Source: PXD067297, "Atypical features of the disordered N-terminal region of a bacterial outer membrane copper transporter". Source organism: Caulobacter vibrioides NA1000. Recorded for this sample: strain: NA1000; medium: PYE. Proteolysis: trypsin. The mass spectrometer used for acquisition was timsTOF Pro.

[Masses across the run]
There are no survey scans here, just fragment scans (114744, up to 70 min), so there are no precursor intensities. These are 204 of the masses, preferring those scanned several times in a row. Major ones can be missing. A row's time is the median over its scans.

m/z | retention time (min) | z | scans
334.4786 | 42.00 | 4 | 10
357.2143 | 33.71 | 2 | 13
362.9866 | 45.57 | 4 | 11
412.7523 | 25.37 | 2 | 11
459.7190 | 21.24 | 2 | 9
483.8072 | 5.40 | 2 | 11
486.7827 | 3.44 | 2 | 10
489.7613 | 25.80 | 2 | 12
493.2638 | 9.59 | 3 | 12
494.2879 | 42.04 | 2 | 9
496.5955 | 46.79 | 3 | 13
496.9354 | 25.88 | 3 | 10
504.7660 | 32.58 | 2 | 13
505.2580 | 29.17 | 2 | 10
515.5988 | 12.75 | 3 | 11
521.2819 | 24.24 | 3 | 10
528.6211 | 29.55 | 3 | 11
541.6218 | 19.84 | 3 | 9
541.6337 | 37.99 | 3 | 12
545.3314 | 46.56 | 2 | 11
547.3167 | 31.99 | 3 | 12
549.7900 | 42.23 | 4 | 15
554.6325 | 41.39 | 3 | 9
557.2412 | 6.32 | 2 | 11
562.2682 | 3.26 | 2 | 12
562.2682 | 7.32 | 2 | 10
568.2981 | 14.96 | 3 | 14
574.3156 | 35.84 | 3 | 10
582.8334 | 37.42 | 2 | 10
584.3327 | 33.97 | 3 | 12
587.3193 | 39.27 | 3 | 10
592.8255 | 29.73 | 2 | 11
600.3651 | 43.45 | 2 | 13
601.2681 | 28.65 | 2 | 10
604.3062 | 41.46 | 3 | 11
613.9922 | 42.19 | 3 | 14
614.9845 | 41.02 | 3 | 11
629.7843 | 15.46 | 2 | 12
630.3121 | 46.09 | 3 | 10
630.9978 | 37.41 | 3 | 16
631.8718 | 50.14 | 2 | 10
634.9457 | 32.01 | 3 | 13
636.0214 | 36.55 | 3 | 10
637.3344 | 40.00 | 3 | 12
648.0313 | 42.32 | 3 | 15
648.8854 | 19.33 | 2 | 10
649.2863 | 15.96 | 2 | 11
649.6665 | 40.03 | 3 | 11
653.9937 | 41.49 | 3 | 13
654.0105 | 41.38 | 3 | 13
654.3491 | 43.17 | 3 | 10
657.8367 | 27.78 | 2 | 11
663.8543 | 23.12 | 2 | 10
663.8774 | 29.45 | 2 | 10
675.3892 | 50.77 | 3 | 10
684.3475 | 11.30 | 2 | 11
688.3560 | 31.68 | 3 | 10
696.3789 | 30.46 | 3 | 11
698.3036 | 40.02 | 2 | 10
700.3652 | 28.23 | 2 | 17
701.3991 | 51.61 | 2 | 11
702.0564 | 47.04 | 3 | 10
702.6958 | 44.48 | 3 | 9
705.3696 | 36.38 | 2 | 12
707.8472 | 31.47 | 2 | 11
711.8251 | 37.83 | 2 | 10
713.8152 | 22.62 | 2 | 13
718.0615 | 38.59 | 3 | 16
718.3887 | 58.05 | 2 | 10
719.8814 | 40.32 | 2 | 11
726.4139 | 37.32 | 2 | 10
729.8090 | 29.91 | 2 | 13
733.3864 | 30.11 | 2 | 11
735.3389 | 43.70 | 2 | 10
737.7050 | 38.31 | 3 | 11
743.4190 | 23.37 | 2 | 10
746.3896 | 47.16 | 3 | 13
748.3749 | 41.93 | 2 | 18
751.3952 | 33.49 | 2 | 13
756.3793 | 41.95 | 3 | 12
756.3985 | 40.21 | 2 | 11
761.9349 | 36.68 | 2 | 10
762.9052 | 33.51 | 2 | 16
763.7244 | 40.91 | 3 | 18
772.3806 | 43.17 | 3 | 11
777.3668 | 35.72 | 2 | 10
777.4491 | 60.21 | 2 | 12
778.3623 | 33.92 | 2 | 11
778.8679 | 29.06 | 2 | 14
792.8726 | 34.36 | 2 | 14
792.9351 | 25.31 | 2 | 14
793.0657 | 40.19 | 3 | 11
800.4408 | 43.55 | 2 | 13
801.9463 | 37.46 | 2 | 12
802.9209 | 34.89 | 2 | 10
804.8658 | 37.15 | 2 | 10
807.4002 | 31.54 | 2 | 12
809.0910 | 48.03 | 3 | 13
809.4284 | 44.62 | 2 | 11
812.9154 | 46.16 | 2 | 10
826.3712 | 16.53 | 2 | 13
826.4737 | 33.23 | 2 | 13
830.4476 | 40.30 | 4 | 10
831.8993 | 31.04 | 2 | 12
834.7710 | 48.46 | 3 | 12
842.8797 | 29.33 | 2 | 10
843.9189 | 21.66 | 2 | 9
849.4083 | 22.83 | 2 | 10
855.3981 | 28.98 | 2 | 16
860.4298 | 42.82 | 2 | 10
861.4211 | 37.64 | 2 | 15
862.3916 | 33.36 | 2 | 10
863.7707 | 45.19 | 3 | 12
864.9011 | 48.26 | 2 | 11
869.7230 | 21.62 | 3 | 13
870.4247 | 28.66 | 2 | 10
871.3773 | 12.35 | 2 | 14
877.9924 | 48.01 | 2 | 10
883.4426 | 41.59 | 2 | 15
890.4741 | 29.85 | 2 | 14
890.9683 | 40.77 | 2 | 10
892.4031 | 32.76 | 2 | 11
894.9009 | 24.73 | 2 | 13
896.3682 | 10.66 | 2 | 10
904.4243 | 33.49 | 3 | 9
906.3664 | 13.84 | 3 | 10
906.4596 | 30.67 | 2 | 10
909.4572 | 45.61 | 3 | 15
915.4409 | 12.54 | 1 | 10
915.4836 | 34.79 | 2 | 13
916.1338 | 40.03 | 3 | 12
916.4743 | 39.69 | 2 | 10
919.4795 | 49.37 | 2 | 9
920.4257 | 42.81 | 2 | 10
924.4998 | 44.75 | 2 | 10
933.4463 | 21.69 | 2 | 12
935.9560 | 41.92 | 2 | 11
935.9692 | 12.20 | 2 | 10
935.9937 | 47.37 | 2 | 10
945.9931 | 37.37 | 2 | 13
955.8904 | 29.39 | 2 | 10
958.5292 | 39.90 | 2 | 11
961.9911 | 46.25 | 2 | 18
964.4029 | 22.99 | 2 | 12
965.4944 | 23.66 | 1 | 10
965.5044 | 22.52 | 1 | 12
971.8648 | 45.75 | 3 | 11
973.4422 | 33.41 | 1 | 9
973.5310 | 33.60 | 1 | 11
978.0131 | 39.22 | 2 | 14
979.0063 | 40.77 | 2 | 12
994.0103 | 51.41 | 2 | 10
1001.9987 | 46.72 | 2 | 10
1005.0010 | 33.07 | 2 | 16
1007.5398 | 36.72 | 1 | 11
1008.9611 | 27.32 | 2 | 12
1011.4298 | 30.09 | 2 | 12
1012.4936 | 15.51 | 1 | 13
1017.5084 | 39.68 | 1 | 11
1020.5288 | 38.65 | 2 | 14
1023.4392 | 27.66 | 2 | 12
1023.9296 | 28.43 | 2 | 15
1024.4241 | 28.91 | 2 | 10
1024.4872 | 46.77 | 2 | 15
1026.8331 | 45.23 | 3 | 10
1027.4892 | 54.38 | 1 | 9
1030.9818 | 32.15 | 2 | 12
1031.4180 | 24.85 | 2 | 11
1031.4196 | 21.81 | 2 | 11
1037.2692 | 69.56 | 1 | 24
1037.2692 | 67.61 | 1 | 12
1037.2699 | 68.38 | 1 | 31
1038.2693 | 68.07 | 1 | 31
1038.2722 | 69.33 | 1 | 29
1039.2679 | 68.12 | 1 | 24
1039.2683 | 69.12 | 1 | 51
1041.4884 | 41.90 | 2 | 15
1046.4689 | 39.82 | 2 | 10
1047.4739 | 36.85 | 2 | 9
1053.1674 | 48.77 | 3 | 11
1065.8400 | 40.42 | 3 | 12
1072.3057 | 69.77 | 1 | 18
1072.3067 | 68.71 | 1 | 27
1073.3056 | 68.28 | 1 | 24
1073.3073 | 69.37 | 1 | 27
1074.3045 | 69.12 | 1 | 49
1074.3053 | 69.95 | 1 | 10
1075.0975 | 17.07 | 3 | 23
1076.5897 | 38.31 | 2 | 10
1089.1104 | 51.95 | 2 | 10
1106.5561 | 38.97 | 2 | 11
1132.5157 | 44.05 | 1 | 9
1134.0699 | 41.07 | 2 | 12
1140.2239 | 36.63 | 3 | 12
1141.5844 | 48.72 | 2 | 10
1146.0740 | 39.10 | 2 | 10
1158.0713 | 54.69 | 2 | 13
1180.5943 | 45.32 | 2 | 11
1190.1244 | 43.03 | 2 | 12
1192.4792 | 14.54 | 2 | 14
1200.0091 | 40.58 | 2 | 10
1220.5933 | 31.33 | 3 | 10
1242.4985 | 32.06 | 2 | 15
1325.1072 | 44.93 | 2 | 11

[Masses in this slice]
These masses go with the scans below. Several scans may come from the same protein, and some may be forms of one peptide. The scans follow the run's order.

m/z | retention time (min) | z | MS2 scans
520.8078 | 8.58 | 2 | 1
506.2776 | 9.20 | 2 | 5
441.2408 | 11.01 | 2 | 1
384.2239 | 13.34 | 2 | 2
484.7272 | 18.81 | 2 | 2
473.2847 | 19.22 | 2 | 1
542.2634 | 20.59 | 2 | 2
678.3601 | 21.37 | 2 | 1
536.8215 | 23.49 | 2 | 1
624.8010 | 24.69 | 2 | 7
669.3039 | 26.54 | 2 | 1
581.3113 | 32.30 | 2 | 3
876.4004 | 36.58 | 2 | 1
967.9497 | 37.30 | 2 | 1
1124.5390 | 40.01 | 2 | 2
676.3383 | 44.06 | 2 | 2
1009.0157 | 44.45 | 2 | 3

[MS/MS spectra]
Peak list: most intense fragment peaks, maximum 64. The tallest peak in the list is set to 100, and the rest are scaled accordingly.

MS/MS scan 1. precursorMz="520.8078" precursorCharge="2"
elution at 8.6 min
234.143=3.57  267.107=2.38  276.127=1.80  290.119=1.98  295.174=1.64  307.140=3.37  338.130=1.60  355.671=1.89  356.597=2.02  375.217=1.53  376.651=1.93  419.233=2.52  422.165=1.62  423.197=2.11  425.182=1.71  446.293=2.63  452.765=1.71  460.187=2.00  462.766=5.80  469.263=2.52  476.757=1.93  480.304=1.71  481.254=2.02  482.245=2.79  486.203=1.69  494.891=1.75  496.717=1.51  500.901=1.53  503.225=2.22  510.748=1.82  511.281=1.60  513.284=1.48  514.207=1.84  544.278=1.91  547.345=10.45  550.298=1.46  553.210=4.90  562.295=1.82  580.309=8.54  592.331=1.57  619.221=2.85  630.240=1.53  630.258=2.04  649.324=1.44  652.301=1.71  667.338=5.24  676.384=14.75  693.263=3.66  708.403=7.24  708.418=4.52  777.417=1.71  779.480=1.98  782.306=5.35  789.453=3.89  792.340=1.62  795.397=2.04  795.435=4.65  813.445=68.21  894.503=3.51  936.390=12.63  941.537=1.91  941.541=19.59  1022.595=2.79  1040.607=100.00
Ions assigned: 234.143 = y2; 446.293 = y4; 462.766 = y8-NH3++; 547.345 = y5; 676.384 = y6; 708.403 = b6; 789.453 = b7-H2O; 795.435 = y7-H2O; 813.445 = y7; 894.503 = b8; 941.541 = y8; 1040.607 = prec
Interpretation: VKHETIVSK
Assignment confidence: 0.99
Alternative assignments: none
Protein: M28-family zinc peptidase (CCNA_03205, A0A0H3CE84)

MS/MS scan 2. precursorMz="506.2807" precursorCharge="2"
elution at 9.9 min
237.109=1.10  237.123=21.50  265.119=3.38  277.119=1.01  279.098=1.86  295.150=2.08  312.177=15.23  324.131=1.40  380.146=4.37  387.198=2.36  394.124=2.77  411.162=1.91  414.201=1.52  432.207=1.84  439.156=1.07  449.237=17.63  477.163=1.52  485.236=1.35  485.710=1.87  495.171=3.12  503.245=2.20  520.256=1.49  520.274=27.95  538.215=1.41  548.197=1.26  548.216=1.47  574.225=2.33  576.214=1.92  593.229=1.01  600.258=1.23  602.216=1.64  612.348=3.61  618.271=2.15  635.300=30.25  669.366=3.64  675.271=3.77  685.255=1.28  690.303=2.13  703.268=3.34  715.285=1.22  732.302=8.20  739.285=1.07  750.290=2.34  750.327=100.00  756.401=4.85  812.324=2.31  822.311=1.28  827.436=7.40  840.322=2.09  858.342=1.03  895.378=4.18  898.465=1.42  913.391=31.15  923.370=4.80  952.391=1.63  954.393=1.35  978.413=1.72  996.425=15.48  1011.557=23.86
Ions assigned: 387.198 = y3; 612.348 = y5; 669.366 = y6; 756.401 = y7; 827.436 = y8; 898.465 = y9; 1011.557 = prec
Interpretation: LAASGPKPDR
Assignment confidence: 0.90
Alternative assignments: none
Protein: M28-family zinc peptidase (CCNA_03205, A0A0H3CE84)

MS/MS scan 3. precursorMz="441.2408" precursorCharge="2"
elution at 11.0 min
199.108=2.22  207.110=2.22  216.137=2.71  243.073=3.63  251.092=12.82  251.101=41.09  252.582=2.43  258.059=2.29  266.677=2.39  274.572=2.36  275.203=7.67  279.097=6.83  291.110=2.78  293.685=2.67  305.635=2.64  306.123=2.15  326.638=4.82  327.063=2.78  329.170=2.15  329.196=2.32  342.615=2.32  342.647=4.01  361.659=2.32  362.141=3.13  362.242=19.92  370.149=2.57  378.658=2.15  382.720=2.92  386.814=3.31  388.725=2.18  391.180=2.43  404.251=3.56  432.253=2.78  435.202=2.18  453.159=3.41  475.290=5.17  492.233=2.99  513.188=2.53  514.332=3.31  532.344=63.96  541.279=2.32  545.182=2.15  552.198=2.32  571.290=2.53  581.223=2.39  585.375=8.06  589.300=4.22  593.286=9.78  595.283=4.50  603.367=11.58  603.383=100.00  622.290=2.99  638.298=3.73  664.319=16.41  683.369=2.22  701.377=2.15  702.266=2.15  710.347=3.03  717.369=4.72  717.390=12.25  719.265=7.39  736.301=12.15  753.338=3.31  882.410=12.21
Ions assigned: 251.101 = a2; 266.677 = y5++; 275.203 = y2; 279.097 = b2; 293.685 = y6-NH3++; 362.242 = y3; 514.332 = y5-H2O; 532.344 = y5; 585.375 = y6-H2O; 603.383 = y6
Interpretation: DYAGISKK
Assignment confidence: 0.95
Alternative assignments: none
Protein: 4-hydroxy-2-oxoglutarate aldolase/2-dehydro-3-deoxyphosphogluconate aldolase (CCNA_01562, A0A0H3C6Y5)

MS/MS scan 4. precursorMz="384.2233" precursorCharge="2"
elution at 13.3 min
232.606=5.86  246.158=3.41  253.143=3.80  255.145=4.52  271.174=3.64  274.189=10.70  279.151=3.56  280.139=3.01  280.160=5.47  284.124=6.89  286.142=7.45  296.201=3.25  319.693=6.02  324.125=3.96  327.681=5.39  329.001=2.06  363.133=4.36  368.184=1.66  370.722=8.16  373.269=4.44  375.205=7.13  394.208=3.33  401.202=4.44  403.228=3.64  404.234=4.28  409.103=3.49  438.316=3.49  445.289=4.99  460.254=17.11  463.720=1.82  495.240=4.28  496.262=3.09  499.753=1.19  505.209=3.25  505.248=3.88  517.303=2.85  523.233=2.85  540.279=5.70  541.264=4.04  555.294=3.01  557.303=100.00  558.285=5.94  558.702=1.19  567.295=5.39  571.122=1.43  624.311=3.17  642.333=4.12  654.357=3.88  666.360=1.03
Ions assigned: 274.189 = y2; 279.151 = y5++; 284.124 = int(PGE); 286.142 = int(GEV); 327.681 = y6++; 403.228 = y3; 460.254 = y4; 540.279 = y5-NH3; 557.303 = y5; 654.357 = y6
Interpretation: IPPGEVR
Assignment confidence: 0.99
Alternative assignments: none
Protein: Zinc-finger pilus regulatory protein ZitP (zitP, A0A0H3CAB7)

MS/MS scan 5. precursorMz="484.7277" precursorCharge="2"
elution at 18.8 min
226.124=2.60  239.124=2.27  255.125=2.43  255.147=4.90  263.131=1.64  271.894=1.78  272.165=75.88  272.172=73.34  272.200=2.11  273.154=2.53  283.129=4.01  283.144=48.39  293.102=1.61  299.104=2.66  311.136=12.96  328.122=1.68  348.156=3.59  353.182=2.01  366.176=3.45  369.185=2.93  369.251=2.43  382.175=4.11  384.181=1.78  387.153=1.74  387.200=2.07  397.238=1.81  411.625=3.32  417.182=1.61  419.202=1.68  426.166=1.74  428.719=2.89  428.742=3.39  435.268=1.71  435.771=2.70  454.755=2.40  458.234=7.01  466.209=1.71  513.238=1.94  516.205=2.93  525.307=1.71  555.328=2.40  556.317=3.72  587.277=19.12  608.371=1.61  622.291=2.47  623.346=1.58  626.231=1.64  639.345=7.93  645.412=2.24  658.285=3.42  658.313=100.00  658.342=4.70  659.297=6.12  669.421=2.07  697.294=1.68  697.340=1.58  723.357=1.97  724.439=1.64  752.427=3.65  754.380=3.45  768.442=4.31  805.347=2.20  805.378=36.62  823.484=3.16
Ions assigned: 255.147 = y2-NH3; 272.172 = y2; 283.144 = a2; 311.136 = b2; 348.156 = int(FAE); 369.185 = y3-H2O; 382.175 = b3; 387.200 = y3; 458.234 = y4; 587.277 = y5; 658.313 = y6; 697.294 = b6; 805.378 = y7
Interpretation: YFAEADPR
Assignment confidence: 0.99
Alternative assignments: none
Protein: 4-hydroxy-2-oxoglutarate aldolase/2-dehydro-3-deoxyphosphogluconate aldolase (CCNA_01562, A0A0H3C6Y5)

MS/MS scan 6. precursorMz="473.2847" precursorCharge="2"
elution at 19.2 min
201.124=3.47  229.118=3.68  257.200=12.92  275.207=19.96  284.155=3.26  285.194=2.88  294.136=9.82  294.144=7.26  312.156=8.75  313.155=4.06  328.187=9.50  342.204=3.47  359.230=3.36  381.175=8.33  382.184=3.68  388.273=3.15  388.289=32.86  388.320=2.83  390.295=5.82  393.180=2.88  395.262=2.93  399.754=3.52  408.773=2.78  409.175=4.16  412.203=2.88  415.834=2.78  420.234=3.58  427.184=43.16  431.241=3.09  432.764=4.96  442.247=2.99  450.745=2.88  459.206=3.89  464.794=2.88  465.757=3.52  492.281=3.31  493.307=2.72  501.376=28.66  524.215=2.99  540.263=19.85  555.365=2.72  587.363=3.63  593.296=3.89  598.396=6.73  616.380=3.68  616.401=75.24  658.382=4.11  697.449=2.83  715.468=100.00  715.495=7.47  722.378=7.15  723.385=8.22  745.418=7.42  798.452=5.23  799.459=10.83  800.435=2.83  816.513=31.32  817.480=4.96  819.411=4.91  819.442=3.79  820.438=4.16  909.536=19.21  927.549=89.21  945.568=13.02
Ions assigned: 201.124 = int(TV); 229.118 = int(DL); 275.207 = y2; 312.156 = b3-H2O; 328.187 = int(VDL); 388.289 = y3; 399.754 = y7-H2O++; 427.184 = b4-H2O; 501.376 = y4; 540.263 = b5-H2O; 598.396 = y5-H2O; 616.401 = y5; 697.449 = y6-H2O; 715.468 = y6; 799.459 = b7; 816.513 = y7
Interpretation: ETVDLIKK
Assignment confidence: 0.99
Alternative assignments: none
Protein: 4-hydroxy-2-oxoglutarate aldolase/2-dehydro-3-deoxyphosphogluconate aldolase (CCNA_01562, A0A0H3C6Y5)

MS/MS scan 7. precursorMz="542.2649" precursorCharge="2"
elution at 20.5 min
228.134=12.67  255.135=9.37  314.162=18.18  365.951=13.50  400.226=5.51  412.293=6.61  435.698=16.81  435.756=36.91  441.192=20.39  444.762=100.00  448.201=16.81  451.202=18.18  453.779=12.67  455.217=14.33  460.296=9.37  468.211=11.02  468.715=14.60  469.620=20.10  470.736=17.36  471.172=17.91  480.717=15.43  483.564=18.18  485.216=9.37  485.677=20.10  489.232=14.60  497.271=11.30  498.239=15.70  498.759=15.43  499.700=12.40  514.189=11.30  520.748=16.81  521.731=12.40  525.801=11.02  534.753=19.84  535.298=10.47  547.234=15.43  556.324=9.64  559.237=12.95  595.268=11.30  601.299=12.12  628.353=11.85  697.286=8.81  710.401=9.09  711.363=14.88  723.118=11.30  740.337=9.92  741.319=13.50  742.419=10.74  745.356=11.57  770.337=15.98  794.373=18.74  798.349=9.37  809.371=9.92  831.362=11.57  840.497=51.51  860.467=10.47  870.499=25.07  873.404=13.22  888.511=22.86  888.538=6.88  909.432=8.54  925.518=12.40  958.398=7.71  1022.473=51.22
Ions assigned: -
Interpretation: no reliable match

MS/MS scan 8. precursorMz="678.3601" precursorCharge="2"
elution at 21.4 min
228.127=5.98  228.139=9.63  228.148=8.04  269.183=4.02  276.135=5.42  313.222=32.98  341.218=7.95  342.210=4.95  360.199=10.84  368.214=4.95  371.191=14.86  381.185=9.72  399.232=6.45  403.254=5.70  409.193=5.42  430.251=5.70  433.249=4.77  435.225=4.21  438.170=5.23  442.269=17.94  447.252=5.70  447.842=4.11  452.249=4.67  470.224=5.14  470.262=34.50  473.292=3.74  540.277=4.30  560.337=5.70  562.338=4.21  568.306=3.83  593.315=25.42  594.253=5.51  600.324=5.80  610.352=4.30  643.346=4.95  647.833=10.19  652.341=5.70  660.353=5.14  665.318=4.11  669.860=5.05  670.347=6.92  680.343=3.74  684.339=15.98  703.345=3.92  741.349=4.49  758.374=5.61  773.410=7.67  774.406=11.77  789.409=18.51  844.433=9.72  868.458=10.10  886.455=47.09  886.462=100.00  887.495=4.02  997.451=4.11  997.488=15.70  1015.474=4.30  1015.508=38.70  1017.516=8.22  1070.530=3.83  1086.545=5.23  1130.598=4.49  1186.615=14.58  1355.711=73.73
Ions assigned: 228.139 = b3; 313.222 = a4; 341.218 = b4; 435.225 = y9-NH3++; 447.252 = y4; 452.249 = b5-H2O; 470.262 = b5; 560.337 = y5; 568.306 = int(PGGDLK); 593.315 = y12++; 669.860 = prec-NH3++; 789.409 = y8; 868.458 = y9-H2O; 886.462 = y9; 997.488 = y10-H2O; 1015.508 = y10; 1355.711 = prec
Interpretation: AVGLEPGGDLKDGK
Assignment confidence: 0.99
Alternative assignments: none
Protein: M28-family zinc peptidase (CCNA_03205, A0A0H3CE84)

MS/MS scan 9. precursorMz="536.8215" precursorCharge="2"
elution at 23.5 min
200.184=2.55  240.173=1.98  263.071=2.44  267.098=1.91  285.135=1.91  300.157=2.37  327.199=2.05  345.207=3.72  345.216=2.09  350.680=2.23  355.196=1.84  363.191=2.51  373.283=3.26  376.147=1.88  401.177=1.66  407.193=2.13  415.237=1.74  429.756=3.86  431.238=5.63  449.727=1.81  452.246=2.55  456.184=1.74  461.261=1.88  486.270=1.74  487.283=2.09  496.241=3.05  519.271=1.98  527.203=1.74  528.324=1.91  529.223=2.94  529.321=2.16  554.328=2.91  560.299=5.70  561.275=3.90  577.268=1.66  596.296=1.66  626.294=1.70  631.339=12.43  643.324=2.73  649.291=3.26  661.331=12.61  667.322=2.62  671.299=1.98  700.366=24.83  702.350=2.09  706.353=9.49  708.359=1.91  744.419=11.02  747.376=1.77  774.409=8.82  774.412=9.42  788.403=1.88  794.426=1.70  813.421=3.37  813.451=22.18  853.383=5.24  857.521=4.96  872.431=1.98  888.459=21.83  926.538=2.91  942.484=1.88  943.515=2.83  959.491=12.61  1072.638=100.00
Ions assigned: 373.283 = y3; 486.270 = b4; 700.366 = b6; 813.451 = b7; 926.538 = b8; 1072.638 = prec
Interpretation: VRETVDLIK
Assignment confidence: 0.95
Alternative assignments: none
Protein: 4-hydroxy-2-oxoglutarate aldolase/2-dehydro-3-deoxyphosphogluconate aldolase (CCNA_01562, A0A0H3C6Y5)

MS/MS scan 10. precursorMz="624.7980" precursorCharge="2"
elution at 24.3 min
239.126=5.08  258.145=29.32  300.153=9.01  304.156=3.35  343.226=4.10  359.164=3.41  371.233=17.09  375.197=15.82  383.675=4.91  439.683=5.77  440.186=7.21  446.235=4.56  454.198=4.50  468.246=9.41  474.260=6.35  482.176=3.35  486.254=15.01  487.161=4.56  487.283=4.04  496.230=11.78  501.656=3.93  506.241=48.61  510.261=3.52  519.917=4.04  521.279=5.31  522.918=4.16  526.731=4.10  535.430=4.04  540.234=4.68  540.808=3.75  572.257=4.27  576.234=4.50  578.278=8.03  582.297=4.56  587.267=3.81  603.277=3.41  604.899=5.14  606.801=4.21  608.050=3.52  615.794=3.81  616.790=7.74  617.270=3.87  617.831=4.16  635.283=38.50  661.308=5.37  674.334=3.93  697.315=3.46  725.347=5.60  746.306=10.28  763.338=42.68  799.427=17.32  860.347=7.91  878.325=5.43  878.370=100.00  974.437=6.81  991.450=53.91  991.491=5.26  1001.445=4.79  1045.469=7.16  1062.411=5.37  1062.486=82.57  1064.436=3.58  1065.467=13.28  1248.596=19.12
Ions assigned: 258.145 = b3; 300.153 = int(ALD); 304.156 = y2; 371.233 = b4; 375.197 = y3; 439.683 = y7++; 468.246 = b5-H2O; 486.254 = b5; 496.230 = y8++; 506.241 = y4; 615.794 = prec-H2O++; 617.270 = y5-H2O; 635.283 = y5; 725.347 = b7-H2O; 746.306 = y6-NH3; 763.338 = y6; 860.347 = y7-H2O; 878.370 = y7; 974.437 = y8-NH3; 991.450 = y8; 1045.469 = y9-NH3; 1062.486 = y9
Interpretation: SVALDQEMAER
Assignment confidence: 0.99
Alternative assignments: none
Protein: RNA polymerase ECF-type sigma factor sigU (sigU, A0A0H3CBX9)

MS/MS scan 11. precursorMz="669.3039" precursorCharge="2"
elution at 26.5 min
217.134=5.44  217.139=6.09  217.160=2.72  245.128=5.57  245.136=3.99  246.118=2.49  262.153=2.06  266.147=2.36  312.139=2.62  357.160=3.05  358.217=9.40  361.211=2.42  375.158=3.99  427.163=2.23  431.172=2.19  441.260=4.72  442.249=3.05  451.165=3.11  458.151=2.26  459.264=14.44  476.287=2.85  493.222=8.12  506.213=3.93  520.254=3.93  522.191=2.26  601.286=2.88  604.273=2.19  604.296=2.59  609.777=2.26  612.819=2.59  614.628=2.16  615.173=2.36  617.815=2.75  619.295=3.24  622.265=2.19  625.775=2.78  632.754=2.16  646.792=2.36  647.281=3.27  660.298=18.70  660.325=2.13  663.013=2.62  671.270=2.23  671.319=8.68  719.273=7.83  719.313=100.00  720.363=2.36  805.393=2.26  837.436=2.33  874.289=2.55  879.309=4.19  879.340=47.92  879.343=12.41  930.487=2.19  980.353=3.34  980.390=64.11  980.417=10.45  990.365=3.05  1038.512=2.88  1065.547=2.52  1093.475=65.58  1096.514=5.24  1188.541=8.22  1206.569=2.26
Ions assigned: 217.139 = a2; 245.128 = b2; 262.153 = y2; 358.217 = b3; 431.172 = y7-H2O++; 441.260 = b4-H2O; 459.264 = b4; 493.222 = y4; 601.286 = b5-H2O; 619.295 = b5; 622.265 = y5; 660.298 = prec-H2O++; 719.313 = y6; 879.343 = y7; 980.390 = y8; 1093.475 = y9; 1188.541 = y10-H2O; 1206.569 = y10
Interpretation: MILTC[Carbamidomethyl]PEC[Carbamidomethyl]ASR
Assignment confidence: 0.99
Alternative assignments: none
Protein: Zinc-finger pilus regulatory protein ZitP (zitP, A0A0H3CAB7)

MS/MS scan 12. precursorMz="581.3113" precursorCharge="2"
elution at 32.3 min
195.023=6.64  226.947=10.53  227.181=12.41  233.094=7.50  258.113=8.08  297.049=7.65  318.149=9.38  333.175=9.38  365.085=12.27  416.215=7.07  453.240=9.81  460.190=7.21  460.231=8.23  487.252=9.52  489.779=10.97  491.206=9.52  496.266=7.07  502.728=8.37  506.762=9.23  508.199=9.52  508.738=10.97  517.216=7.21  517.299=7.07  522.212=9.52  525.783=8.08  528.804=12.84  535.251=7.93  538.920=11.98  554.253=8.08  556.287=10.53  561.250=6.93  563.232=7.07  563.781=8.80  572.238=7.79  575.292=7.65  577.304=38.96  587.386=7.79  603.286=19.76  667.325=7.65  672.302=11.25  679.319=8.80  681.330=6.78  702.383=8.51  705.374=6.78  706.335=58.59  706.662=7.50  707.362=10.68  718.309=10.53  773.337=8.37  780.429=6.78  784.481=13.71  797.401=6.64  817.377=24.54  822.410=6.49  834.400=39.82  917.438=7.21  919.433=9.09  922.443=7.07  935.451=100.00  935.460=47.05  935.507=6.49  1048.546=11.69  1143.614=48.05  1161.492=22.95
Ions assigned: 333.175 = y3; 577.304 = y5; 706.335 = y6; 817.377 = y7-NH3; 834.400 = y7; 917.438 = y8-H2O; 935.451 = y8; 1048.546 = y9
Interpretation: LITQEMLDAK
Assignment confidence: 0.99
Alternative assignments: none
Protein: 4-hydroxy-2-oxoglutarate aldolase/2-dehydro-3-deoxyphosphogluconate aldolase (CCNA_01562, A0A0H3C6Y5)

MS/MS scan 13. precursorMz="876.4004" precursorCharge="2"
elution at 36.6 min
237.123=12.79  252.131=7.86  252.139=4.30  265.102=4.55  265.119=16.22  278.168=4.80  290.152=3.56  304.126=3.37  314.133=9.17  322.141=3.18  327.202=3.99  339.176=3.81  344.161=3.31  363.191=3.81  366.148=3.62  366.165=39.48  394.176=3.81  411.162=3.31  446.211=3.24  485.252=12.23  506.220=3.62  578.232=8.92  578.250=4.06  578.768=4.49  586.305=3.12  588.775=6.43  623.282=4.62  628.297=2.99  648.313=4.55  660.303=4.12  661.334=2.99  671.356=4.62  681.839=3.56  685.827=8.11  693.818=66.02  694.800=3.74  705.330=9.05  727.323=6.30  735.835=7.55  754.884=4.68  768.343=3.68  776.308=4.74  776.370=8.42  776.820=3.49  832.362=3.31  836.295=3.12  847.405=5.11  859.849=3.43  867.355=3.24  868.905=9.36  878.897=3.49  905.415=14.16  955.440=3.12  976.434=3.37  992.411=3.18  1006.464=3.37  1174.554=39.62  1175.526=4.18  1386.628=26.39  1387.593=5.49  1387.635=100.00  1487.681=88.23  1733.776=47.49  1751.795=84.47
Ions assigned: 237.123 = a2; 265.119 = b2; 314.133 = int(TPD); 366.165 = b3; 485.252 = y3; 578.250 = b5; 578.768 = y10-H2O++; 648.313 = y4; 693.818 = y12++; 705.330 = y5; 735.835 = y13-NH3++; 776.370 = y6; 905.415 = y7; 976.434 = b9; 1006.464 = y8; 1174.554 = y10; 1386.628 = y12; 1487.681 = y13; 1751.795 = prec
Interpretation: TYTPDPATEAGYFYR
Assignment confidence: 0.99
Alternative assignments: none
Protein: M28-family zinc peptidase (CCNA_03205, A0A0H3CE84)

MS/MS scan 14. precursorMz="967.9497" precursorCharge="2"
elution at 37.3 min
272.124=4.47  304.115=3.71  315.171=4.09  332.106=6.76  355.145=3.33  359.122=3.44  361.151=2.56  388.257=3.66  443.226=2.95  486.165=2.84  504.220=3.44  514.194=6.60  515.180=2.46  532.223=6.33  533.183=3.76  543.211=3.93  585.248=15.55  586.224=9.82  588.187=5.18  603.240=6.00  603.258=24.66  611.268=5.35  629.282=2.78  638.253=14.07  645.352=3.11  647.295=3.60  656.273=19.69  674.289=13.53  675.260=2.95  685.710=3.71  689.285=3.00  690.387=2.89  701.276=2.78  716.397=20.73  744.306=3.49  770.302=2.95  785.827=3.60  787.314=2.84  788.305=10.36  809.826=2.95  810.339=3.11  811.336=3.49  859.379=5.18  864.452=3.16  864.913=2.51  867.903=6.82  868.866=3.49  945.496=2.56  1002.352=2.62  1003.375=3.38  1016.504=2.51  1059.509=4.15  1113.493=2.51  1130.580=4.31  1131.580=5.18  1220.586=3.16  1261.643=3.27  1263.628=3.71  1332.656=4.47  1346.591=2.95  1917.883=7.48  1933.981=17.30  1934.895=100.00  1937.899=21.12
Ions assigned: 332.106 = int(C[Carbamidomethyl]GN); 361.151 = b3; 388.257 = y4; 532.223 = b5; 585.248 = b6-H2O; 586.224 = b6-NH3; 603.258 = b6; 645.352 = y6; 656.273 = b7-H2O; 674.289 = b7; 716.397 = y7; 787.314 = b8-H2O; 788.305 = b8-NH3; 859.379 = y17-NH3++; 867.903 = y17++; 1130.580 = y11; 1131.580 = y11 13C; 1332.656 = y13; 1934.895 = prec
Interpretation: SLC[Carbamidomethyl]GNAAMADDLAQEAVAK
Assignment confidence: 0.99
Alternative assignments: none
Protein: RNA polymerase ECF-type sigma factor sigU (sigU, A0A0H3CBX9)

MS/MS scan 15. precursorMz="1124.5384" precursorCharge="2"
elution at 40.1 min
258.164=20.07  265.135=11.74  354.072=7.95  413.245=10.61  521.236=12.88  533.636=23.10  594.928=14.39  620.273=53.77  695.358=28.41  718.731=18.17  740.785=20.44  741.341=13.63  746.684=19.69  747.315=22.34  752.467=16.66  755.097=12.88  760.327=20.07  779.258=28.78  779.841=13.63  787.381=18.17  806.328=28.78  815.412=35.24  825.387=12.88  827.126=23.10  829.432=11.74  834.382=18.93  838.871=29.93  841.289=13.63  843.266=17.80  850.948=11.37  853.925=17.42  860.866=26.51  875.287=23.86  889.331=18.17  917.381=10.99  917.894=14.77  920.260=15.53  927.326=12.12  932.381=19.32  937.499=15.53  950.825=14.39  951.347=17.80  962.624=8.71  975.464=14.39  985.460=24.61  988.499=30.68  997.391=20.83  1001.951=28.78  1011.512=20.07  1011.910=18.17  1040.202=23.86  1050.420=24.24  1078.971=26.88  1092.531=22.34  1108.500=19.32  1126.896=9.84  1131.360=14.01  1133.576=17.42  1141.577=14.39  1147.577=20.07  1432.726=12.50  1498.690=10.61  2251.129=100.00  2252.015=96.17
Ions assigned: -
Interpretation: unassigned

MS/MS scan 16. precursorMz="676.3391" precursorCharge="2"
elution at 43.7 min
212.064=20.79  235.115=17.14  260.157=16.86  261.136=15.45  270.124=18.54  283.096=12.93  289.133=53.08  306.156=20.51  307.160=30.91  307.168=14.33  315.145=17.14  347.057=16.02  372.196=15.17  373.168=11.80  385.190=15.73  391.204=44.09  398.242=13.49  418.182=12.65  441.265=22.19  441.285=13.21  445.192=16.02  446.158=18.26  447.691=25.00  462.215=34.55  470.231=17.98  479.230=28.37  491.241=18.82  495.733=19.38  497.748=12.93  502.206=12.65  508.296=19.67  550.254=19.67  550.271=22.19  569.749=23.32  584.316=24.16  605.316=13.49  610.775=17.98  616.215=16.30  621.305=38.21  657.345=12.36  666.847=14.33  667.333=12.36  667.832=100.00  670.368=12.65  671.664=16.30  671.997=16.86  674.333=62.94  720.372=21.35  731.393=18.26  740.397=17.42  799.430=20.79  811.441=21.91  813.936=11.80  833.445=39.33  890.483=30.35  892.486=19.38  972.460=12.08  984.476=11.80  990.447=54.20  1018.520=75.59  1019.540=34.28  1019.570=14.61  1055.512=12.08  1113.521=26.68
Ions assigned: 306.156 = a2; 373.168 = b3-H2O; 462.215 = b4; 479.230 = y5; 550.271 = y6; 621.305 = y7; 667.333 = prec-H2O++; 667.832 = prec-NH3++; 720.372 = y8; 731.393 = b7; 833.445 = y9; 890.483 = y10; 1018.520 = y12
Interpretation: WFGAGIVAAGMGSK
Assignment confidence: 0.90
Alternative assignments: none
Protein: 4-hydroxy-2-oxoglutarate aldolase/2-dehydro-3-deoxyphosphogluconate aldolase (CCNA_01562, A0A0H3C6Y5)

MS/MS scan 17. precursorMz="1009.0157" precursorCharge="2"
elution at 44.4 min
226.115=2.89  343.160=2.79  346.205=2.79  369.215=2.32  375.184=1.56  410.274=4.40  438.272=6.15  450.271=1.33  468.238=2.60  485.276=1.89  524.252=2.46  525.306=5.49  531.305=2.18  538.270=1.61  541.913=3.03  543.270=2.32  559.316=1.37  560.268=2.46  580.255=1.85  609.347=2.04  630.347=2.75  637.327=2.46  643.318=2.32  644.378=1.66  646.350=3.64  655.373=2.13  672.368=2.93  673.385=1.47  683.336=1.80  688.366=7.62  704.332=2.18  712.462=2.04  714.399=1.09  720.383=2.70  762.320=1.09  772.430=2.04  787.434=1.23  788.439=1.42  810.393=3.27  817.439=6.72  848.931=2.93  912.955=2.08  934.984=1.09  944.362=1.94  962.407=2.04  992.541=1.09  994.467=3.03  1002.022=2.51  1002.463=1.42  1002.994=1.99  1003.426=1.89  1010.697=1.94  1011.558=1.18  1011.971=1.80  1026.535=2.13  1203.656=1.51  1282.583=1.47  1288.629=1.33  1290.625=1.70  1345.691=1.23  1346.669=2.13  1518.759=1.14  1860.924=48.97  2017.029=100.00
Ions assigned: 343.160 = int(VEGG); 346.205 = y4; 369.215 = int(PAIS); 410.274 = a5; 438.272 = b5; 485.276 = y6-NH3; 525.306 = b6; 559.316 = y7; 672.368 = b7; 688.366 = y8; 787.434 = y9; 1288.629 = y14; 1860.924 = y20
Interpretation: GVPAISFGSGEDLVEGGVAAGK
Assignment confidence: 0.90
Alternative assignments: none
Protein: M28-family zinc peptidase (CCNA_03205, A0A0H3CE84)

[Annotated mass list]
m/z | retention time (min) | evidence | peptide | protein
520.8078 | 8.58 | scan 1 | VKHETIVSK | M28-family zinc peptidase (A0A0H3CE84)
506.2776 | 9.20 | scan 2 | LAASGPKPDR | M28-family zinc peptidase (A0A0H3CE84)
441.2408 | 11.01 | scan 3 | DYAGISKK | 4-hydroxy-2-oxoglutarate aldolase/2-dehydro-3-deoxyphosphogluconate aldolase (A0A0H3C6Y5)
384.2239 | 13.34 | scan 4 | IPPGEVR | zitP
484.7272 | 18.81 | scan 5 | YFAEADPR | 4-hydroxy-2-oxoglutarate aldolase/2-dehydro-3-deoxyphosphogluconate aldolase (A0A0H3C6Y5)
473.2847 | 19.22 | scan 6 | ETVDLIKK | 4-hydroxy-2-oxoglutarate aldolase/2-dehydro-3-deoxyphosphogluconate aldolase (A0A0H3C6Y5)
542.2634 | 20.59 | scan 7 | unknown | -
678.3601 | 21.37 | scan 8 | AVGLEPGGDLKDGK | M28-family zinc peptidase (A0A0H3CE84)
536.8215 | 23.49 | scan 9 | VRETVDLIK | 4-hydroxy-2-oxoglutarate aldolase/2-dehydro-3-deoxyphosphogluconate aldolase (A0A0H3C6Y5)
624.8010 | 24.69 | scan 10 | SVALDQEMAER | sigU
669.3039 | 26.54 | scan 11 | MILTC[Carbamidomethyl]PEC[Carbamidomethyl]ASR | zitP
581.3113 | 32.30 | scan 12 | LITQEMLDAK | 4-hydroxy-2-oxoglutarate aldolase/2-dehydro-3-deoxyphosphogluconate aldolase (A0A0H3C6Y5)
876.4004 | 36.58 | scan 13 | TYTPDPATEAGYFYR | M28-family zinc peptidase (A0A0H3CE84)
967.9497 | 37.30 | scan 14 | SLC[Carbamidomethyl]GNAAMADDLAQEAVAK | sigU
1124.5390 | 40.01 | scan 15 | unknown | -
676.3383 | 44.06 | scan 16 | WFGAGIVAAGMGSK | 4-hydroxy-2-oxoglutarate aldolase/2-dehydro-3-deoxyphosphogluconate aldolase (A0A0H3C6Y5)
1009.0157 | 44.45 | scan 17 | GVPAISFGSGEDLVEGGVAAGK | M28-family zinc peptidase (A0A0H3CE84)

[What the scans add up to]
- Scans 1, 2, 8, 13 and 17: 5 peptides of M28-family zinc peptidase (CCNA_03205, A0A0H3CE84). These scans cover residues 65-78, 290-298, 355-364, 437-451 and 461-482 of its 550 residues.
- Scans 3, 5, 6, 9, 12 and 16: 6 peptides of 4-hydroxy-2-oxoglutarate aldolase/2-dehydro-3-deoxyphosphogluconate aldolase (CCNA_01562, A0A0H3C6Y5). These scans cover residues 63-70 and 178-219 of its 224 residues.
- Scans 4 and 11: 2 peptides of Zinc-finger pilus regulatory protein ZitP (zitP, A0A0H3CAB7). These scans cover residues 9-19 and 227-233 of its 319 residues.
- Scans 10 and 14: 2 peptides of RNA polymerase ECF-type sigma factor sigU (sigU, A0A0H3CBX9). These scans cover residues 26-44 and 80-90 of its 189 residues.